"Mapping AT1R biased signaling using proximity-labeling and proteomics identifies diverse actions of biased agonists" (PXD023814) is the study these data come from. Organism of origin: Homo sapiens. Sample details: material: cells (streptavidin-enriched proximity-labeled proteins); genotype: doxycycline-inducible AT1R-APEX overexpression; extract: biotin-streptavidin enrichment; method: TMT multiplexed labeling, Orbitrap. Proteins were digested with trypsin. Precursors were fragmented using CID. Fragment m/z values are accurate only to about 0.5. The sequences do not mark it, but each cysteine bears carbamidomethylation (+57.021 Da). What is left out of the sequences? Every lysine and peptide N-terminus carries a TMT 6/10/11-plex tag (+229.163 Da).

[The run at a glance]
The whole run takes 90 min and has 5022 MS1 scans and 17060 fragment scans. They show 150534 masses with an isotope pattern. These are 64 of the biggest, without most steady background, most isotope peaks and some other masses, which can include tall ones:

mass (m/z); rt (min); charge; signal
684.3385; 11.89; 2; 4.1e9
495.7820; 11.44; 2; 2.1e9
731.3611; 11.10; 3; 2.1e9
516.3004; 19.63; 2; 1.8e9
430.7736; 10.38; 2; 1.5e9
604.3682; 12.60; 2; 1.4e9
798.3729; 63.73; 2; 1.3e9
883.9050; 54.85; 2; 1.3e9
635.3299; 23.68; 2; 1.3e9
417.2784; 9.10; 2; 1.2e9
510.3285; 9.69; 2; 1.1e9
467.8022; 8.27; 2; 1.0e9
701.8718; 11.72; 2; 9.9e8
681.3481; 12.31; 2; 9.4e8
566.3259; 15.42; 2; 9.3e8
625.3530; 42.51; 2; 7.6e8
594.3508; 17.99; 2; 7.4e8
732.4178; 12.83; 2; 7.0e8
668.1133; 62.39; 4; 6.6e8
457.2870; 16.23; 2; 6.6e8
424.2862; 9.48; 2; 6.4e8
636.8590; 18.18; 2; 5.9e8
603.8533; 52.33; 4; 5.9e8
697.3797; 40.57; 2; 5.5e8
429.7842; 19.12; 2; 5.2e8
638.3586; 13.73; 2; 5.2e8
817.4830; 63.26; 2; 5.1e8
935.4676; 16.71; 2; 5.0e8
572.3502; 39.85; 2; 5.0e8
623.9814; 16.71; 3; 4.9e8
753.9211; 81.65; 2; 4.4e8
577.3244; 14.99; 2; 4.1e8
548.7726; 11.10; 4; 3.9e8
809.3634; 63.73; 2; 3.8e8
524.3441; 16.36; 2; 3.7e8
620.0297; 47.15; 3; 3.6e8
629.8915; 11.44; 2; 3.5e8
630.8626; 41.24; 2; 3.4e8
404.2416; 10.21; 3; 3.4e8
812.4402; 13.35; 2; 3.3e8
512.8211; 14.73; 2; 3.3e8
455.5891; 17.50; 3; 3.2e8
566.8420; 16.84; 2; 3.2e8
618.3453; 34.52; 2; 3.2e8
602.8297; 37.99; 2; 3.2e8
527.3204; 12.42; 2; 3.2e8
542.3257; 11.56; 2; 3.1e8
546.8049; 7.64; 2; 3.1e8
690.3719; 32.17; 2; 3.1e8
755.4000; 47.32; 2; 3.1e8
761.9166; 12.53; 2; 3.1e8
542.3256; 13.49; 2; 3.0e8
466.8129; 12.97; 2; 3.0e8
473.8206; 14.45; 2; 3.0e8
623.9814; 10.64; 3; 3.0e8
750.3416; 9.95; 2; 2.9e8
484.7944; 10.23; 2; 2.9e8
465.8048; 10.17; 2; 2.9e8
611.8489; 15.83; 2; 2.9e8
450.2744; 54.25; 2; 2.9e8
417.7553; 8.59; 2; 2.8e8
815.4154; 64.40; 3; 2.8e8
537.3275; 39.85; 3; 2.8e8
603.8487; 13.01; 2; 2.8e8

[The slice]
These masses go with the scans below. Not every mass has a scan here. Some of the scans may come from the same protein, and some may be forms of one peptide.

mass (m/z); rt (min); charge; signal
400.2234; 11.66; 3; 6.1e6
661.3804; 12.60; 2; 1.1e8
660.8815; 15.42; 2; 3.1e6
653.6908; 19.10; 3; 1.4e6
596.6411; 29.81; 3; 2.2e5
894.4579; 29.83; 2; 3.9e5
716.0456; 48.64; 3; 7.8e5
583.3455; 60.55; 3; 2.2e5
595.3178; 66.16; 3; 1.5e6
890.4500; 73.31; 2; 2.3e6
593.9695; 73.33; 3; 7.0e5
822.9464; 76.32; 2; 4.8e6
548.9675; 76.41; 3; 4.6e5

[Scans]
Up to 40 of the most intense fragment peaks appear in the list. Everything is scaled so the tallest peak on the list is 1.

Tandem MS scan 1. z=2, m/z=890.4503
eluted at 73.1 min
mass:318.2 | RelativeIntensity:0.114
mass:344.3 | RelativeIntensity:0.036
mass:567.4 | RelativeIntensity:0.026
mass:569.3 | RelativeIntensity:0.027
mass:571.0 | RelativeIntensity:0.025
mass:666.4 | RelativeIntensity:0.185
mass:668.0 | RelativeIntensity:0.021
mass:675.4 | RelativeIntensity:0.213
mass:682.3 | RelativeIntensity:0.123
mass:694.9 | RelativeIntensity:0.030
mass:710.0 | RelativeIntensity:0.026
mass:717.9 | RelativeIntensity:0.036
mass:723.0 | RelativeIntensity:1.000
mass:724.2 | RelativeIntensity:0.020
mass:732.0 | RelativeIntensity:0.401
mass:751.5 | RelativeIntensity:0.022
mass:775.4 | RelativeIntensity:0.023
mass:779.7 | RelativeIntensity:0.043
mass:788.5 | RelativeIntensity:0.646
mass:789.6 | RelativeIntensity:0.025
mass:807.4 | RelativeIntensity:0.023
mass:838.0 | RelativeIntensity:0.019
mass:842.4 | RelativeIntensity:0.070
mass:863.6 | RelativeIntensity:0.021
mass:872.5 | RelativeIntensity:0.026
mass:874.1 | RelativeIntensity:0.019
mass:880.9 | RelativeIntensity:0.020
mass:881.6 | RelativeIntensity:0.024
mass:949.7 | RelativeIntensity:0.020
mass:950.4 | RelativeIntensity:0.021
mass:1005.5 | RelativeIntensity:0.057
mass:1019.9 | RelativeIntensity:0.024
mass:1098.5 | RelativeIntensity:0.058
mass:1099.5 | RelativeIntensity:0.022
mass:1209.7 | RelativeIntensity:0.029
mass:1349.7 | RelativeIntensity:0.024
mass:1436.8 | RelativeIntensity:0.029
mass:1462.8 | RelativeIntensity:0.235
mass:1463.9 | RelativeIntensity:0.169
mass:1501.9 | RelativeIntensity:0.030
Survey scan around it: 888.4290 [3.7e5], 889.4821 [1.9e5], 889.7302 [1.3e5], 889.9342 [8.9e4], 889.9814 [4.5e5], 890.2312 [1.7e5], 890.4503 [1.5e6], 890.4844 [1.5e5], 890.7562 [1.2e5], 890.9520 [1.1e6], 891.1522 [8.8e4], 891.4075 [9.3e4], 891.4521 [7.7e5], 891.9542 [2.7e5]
Peak identities: y(2)+ +LW (318.2); y(6)+ (775.4); y(8)+ +CY (1098.5); y(11)+ +PQL (1436.8); b(1)+ +N (344.3); b(3)+ +PQ (569.3); b(4)+ +L (682.3); b(5)+ +C (842.4); b(6)+ +Y (1005.5); b(9)+ +QDT (1349.7); b(10)+ +I (1462.8); parent-H2O++ (881.6); y(8)+ isotope (1099.5); b(10)+ isotope (1463.9)
Possible sequences:
1. NPQLCYQDTILW, 99%
Source protein: Receptor tyrosine-protein kinase erbB-2 (ERBB2, P04626)

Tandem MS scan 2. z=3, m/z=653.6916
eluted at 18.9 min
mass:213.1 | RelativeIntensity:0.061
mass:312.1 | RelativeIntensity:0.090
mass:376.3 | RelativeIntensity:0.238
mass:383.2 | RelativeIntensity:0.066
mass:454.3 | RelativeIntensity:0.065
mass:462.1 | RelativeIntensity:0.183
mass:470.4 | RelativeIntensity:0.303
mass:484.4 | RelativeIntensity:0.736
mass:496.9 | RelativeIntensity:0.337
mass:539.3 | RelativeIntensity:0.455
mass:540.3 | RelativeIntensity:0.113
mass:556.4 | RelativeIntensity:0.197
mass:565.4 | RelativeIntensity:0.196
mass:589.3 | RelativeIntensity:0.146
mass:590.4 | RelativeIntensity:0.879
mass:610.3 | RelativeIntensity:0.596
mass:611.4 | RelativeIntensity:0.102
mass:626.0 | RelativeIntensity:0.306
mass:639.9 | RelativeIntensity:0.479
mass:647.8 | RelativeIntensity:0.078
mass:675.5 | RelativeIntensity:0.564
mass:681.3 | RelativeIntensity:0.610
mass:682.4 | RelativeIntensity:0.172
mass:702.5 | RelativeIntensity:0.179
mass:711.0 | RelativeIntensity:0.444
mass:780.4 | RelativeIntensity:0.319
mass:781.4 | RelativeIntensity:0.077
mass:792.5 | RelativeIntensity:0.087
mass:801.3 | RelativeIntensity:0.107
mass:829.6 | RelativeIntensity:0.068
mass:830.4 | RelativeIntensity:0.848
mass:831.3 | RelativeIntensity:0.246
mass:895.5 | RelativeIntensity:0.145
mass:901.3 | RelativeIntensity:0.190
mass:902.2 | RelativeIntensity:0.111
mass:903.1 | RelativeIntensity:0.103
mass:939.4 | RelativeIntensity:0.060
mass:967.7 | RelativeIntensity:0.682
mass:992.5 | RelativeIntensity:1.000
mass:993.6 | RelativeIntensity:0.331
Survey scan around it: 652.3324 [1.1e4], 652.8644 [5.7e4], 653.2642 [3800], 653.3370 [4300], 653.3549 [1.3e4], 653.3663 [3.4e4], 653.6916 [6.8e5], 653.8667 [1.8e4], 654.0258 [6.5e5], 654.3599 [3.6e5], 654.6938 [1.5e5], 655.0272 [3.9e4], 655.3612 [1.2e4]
Peak identities: y(1)+ +K (376.3); y(2)+ +Y (539.3); y(3)+ +A (610.3); y(4)+ +A (681.3); y(5)+ +V (780.4); y(6)+ +D (895.5); y(7)+ +P (992.5); y(7)++ (496.9); y(8)++ +H (565.4); y(12)++ (801.3); b(3)+ +QAC (589.3); b(5)+ +LQ (830.4); b(6)++ +H (484.4); b(8)++ +PD (590.4); b(9)++ +V (639.9); b(10)++ +A (675.5); b(11)++ +A (711.0); y(8)-H2O++ (556.4); a(6)+ (939.4); b(4)+ or b(11)-NH3++ (702.5); b(12)++ or y(12)-H2O++ (792.5); parent-H2O+++ (647.8); y(2)+ isotope (540.3); y(3)+ isotope (611.4); y(4)+ isotope (682.4); y(5)+ isotope (781.4); b(5)+ isotope (831.3); y(7)+ isotope (993.6)
Possible sequences:
1. QACLQHPDVAAYK, 99%
Source protein: Catenin alpha-1 (CTNNA1, P35221)

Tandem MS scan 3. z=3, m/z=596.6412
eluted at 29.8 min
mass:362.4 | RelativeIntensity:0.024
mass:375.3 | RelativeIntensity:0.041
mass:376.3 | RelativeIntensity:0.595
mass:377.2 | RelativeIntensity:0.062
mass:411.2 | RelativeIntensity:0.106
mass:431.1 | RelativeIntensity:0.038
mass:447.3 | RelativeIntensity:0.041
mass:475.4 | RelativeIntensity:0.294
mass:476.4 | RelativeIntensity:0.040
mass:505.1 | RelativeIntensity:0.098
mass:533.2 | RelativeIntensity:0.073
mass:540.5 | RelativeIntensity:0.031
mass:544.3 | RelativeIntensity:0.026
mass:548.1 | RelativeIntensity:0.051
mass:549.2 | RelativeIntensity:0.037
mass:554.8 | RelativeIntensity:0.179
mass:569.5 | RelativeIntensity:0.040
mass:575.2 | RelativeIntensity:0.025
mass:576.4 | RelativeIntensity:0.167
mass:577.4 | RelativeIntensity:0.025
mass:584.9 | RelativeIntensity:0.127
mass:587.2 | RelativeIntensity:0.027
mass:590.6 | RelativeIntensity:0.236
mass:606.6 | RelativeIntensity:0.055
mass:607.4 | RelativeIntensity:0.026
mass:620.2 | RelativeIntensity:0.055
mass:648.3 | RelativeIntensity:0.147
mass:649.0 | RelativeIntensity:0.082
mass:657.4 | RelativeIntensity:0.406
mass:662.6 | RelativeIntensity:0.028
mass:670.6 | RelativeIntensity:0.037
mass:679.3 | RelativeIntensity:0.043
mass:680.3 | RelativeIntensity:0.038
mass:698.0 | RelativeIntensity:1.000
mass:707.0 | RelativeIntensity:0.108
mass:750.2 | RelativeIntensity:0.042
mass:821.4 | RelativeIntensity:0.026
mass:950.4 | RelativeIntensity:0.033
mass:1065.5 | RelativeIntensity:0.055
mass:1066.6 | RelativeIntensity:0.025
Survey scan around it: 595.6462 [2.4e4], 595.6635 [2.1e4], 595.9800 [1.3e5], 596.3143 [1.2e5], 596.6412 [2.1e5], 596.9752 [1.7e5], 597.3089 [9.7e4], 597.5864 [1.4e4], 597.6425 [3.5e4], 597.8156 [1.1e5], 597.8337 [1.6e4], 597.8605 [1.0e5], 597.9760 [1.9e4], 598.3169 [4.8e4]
Peak identities: y(1)+ +K (376.3); y(2)+ +V (475.4); y(3)+ +T (576.4); y(4)++ +F (362.4); y(8)++ (569.5); b(5)+ (821.4); b(6)+ +E (950.4); b(7)+ +D (1065.5); b(7)++ (533.2); b(9)++ +FT (657.4); b(10)++ +V (707.0); b(9)-H2O++ (648.3); b(10)-H2O++ (698.0); parent-H2O+++ (590.6); y(1)+ isotope (377.2); y(2)+ isotope (476.4); y(3)+ isotope (577.4); b(7)+ isotope (1066.6)
Possible sequences:
1. NCM[Oxidation]VAEDFTVK, 99%
Source protein: Insulin-like growth factor 1 receptor (IGF1R, P08069)

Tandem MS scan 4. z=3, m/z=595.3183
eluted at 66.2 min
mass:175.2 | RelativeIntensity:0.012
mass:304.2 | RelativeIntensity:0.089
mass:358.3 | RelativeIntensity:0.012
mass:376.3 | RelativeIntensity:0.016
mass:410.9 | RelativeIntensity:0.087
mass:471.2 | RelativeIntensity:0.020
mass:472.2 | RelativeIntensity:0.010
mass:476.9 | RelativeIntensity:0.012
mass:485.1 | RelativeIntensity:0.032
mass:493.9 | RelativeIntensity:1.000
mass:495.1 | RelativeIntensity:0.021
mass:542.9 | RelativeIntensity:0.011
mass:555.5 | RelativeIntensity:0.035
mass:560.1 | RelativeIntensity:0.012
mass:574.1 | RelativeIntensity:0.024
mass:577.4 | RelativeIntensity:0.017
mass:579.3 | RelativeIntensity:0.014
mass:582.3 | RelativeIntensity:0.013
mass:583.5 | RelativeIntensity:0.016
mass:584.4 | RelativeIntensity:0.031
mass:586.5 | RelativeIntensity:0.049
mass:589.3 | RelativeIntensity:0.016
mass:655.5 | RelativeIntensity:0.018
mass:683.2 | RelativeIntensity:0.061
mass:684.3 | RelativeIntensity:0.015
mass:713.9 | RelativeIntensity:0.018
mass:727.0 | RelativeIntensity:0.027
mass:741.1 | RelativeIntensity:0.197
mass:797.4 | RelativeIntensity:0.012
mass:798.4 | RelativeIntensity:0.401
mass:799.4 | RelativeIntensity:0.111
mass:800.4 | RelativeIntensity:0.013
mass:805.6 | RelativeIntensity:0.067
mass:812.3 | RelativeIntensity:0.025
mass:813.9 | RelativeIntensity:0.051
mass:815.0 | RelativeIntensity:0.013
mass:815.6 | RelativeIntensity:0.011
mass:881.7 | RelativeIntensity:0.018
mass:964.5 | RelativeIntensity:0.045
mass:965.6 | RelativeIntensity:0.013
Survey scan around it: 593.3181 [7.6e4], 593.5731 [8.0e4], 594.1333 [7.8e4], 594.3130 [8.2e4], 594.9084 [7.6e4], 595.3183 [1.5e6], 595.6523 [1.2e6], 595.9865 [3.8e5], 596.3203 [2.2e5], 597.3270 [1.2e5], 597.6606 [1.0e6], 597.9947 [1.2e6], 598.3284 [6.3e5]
Peak identities: y(2)+ +ER (304.2); y(8)++ (493.9); b(3)+ +QII (584.4); b(4)+ +V (683.2); b(5)+ +D (798.4); b(11)++ (741.1); b(12)++ +E (805.6); b(4)+ isotope (684.3); b(5)+ isotope (799.4)
Possible sequences:
1. QIIVDPLSFSEER plus a sodium ion in place of a proton (+21.982 Da), site not determined, 90%
Source protein: Catenin alpha-1 (CTNNA1, P35221)

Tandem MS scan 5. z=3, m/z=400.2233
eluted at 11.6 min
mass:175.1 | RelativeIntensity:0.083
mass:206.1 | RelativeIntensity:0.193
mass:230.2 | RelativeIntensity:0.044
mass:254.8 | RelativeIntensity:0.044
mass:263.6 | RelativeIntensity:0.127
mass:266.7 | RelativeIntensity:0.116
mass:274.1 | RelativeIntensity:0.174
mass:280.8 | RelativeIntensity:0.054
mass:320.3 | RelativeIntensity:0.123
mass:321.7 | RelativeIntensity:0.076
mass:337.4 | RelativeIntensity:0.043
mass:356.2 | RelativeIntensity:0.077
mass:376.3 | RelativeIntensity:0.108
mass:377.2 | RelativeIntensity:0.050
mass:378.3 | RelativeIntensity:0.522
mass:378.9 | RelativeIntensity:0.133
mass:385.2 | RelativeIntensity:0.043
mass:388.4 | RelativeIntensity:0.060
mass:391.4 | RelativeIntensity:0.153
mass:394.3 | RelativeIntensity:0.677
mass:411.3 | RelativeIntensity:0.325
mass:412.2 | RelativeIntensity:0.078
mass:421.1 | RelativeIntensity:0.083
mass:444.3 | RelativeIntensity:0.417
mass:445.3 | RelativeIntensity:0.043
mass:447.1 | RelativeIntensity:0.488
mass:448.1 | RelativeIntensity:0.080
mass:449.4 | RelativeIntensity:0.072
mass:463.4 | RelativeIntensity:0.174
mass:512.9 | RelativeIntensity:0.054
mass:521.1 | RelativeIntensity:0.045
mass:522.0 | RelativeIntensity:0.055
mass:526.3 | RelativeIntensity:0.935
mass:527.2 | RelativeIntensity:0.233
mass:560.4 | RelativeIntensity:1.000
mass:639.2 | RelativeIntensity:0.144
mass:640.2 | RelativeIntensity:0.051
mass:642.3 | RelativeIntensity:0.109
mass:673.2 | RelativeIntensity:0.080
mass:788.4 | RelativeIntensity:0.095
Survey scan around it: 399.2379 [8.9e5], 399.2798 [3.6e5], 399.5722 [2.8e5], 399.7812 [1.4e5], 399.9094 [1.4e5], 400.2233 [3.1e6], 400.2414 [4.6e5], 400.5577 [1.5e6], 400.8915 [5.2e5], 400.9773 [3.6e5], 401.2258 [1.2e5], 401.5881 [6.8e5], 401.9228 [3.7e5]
Peak identities: y(1)+ +R (175.1); y(2)+ +V (274.1); y(3)+ +H (411.3); y(3)++ (206.1); y(4)+ +D (526.3); y(4)++ (263.6); y(5)+ +L (639.2); y(5)++ (320.3); b(2)+ +GC (447.1); b(3)+ +L (560.4); b(4)+ +L (673.2); b(4)++ (337.4); b(5)+ +D (788.4); b(6)++ +H (463.4); b(7)++ +V (512.9); y(4)-H2O++ (254.8); parent-H2O+++ (394.3); y(3)+ isotope (412.2); b(2)+ isotope (448.1); y(4)+ isotope (527.2); y(5)+ isotope (640.2)
Possible sequences:
1. GCLLDHVR, 99%
Source protein: Receptor tyrosine-protein kinase erbB-2 (ERBB2, P04626)

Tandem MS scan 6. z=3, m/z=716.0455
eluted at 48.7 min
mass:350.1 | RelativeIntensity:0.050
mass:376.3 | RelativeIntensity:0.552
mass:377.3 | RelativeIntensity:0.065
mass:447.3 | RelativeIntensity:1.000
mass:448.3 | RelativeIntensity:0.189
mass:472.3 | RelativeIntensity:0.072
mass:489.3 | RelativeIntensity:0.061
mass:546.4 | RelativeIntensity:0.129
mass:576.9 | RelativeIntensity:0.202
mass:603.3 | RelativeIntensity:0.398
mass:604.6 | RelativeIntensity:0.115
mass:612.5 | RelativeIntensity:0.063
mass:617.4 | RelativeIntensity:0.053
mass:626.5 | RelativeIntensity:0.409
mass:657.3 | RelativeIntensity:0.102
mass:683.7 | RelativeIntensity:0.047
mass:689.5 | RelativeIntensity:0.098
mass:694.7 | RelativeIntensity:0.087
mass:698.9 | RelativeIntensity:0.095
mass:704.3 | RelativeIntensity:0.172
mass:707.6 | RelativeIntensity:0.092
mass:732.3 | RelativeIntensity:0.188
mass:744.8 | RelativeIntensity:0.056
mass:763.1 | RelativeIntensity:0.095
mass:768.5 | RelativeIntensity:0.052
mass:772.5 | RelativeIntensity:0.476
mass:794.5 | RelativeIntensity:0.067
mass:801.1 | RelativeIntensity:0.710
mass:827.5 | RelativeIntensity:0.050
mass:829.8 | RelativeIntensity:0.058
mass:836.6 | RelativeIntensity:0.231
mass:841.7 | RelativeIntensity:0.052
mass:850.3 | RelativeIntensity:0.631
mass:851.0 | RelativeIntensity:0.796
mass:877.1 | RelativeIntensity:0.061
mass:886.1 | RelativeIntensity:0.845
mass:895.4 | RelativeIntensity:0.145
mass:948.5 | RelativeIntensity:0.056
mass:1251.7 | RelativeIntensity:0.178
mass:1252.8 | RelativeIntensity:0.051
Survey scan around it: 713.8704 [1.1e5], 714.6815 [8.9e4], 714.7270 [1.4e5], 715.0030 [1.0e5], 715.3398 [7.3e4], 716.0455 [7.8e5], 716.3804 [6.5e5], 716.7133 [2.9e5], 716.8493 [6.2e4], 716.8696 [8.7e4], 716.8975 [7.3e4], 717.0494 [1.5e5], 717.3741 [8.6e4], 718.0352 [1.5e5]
Peak identities: y(1)+ +K (376.3); y(2)+ +A (447.3); y(3)+ +V (546.4); y(4)+ +G (603.3); y(5)+ +E (732.3); y(6)+ +Y (895.4); b(2)+ +EL (472.3); b(4)+ +GQ (657.3); b(7)+ +GSF (948.5); b(9)++ +GM[Oxidation] (576.9); b(10)+ +V (1251.7); b(10)++ (626.5); b(12)++ +YE (772.5); b(13)++ +G (801.1); b(14)++ +V (850.3); b(15)++ +A (886.1); b(10)-H2O++ (617.4); b(11)-H2O++ (698.9); b(15)-H2O++ (877.1); y(1)+ isotope (377.3); y(2)+ isotope (448.3); b(10)+ isotope (1252.8)
Possible sequences:
1. ELGQGSFGM[Oxidation]VYEGVAK, 99%
Source protein: Insulin-like growth factor 1 receptor (IGF1R, P08069)

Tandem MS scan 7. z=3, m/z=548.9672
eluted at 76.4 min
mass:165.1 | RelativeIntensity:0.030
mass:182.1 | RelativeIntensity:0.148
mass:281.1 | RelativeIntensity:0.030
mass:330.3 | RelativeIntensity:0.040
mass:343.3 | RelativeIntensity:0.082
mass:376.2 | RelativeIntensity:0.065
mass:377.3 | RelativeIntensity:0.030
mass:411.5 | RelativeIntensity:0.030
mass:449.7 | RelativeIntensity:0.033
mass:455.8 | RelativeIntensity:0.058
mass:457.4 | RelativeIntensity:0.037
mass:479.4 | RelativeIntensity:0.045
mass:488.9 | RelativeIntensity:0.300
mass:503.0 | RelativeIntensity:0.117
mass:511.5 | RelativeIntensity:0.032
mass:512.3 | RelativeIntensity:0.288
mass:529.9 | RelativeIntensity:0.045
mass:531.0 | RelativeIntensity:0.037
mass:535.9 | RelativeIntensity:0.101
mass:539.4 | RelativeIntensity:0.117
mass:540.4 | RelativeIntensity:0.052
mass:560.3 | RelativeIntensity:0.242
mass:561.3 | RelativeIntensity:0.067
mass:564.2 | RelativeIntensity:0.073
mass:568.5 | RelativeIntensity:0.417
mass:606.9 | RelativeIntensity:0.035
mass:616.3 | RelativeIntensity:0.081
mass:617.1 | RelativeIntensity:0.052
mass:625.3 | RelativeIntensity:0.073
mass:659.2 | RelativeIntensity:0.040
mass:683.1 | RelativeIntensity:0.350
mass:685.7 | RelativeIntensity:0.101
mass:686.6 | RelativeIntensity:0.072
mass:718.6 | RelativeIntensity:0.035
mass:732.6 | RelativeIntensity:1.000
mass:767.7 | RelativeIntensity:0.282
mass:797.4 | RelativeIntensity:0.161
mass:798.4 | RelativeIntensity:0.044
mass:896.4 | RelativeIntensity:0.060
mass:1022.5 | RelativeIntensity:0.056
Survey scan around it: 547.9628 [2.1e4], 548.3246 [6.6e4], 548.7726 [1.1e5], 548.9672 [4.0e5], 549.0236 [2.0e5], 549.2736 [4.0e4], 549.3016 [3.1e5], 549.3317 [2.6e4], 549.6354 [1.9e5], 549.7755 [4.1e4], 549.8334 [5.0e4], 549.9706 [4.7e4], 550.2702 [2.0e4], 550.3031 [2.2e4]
Peak identities: y(1)+ +Y (182.1); y(2)+ +V (281.1); b(1)+ +L (343.3); b(3)+ +PQ (568.5); b(9)++ (625.3); b(10)++ +D (683.1); b(11)++ +V (732.6); b(9)-H2O++ (616.3); b(8)-H2O++ or b(8)-NH3++ (560.3)
Possible sequences:
1. LPQPPICTIDVY, 85%
Source protein: Receptor tyrosine-protein kinase erbB-2 (ERBB2, P04626) (or a close relative)

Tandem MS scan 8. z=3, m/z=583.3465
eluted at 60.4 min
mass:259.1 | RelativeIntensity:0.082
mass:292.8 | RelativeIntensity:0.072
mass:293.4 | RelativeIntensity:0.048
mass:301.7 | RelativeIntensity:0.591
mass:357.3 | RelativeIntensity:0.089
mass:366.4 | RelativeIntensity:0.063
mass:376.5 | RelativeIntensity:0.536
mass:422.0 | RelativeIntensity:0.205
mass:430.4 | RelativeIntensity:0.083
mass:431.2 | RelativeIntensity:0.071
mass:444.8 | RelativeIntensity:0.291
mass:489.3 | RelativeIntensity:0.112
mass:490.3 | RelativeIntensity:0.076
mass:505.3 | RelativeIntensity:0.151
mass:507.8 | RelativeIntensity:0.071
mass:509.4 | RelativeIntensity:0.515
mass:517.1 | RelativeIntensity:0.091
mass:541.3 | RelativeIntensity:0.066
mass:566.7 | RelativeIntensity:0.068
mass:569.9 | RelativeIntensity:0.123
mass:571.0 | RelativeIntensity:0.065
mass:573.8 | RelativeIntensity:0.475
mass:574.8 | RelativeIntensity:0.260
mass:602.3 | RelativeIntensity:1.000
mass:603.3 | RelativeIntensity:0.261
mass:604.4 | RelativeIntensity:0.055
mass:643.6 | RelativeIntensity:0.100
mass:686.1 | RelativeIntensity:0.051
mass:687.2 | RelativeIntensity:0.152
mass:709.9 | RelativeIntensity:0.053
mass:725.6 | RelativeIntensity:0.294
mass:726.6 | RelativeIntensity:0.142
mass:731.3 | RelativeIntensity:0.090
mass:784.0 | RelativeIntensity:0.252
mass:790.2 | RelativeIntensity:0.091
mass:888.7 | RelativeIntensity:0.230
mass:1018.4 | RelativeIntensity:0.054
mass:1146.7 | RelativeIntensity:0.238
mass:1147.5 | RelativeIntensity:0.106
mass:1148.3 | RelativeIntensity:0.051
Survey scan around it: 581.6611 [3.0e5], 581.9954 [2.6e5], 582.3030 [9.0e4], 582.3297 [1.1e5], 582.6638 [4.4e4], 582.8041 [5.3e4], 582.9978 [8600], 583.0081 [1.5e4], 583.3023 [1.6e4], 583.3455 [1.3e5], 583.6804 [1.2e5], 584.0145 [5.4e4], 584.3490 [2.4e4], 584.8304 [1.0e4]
Peak identities: y(1)+ +K (376.5); y(2)+ +E (505.3); y(3)+ +P (602.3); y(3)++ (301.7); y(4)+ +E (731.3); y(4)++ (366.4); b(3)+ +VLV (541.3); b(5)+ +AL (725.6); b(6)+ +Y (888.7); b(6)++ (444.8); b(7)++ +E (509.4); b(8)+ +E (1146.7); b(8)++ (573.8); b(10)++ +PE (687.2); y(5)-H2O++ (422.0); y(3)+ isotope (603.3); b(5)+ isotope (726.6); b(8)+ isotope (1147.5)
Possible sequences:
1. VLVALYEEPEK, 99%
Source protein: c-Myc-binding protein (MYCBP, Q99417)

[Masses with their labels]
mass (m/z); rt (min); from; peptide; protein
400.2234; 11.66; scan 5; GCLLDHVR; ERBB2
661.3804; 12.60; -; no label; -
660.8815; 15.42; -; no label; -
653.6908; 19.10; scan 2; QACLQHPDVAAYK; CTNNA1
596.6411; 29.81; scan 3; NCM[Oxidation]VAEDFTVK; IGF1R
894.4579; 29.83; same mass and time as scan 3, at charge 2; NCM[Oxidation]VAEDFTVK; IGF1R
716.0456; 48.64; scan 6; ELGQGSFGM[Oxidation]VYEGVAK; IGF1R
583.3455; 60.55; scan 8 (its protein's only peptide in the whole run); VLVALYEEPEK; MYCBP (rests on one peptide)
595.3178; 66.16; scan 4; QIIVDPLSFSEER and a sodium ion in place of a proton (+21.982 Da), position not fixed by the fragments; CTNNA1
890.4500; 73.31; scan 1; NPQLCYQDTILW; ERBB2
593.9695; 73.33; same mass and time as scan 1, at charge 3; NPQLCYQDTILW; ERBB2
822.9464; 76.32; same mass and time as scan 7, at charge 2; LPQPPICTIDVY; ERBB2 (or a close relative)
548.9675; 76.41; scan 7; LPQPPICTIDVY; ERBB2 (or a close relative)

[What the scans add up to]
- Scans 1, 5 and 7: 3 peptides of Receptor tyrosine-protein kinase erbB-2 (ERBB2, P04626). These scans cover residues 158-169, 804-811 and 941-952 of its 1255 residues. 1 of the peptides could also come from a close relative.
- Scans 2 and 4: 2 peptides of Catenin alpha-1 (CTNNA1, P35221). These scans cover residues 226-238 and 288-300 of its 906 residues.
- Scans 3 and 6: 2 peptides of Insulin-like growth factor 1 receptor (IGF1R, P08069). These scans cover residues 1004-1019 and 1140-1150 of its 1367 residues.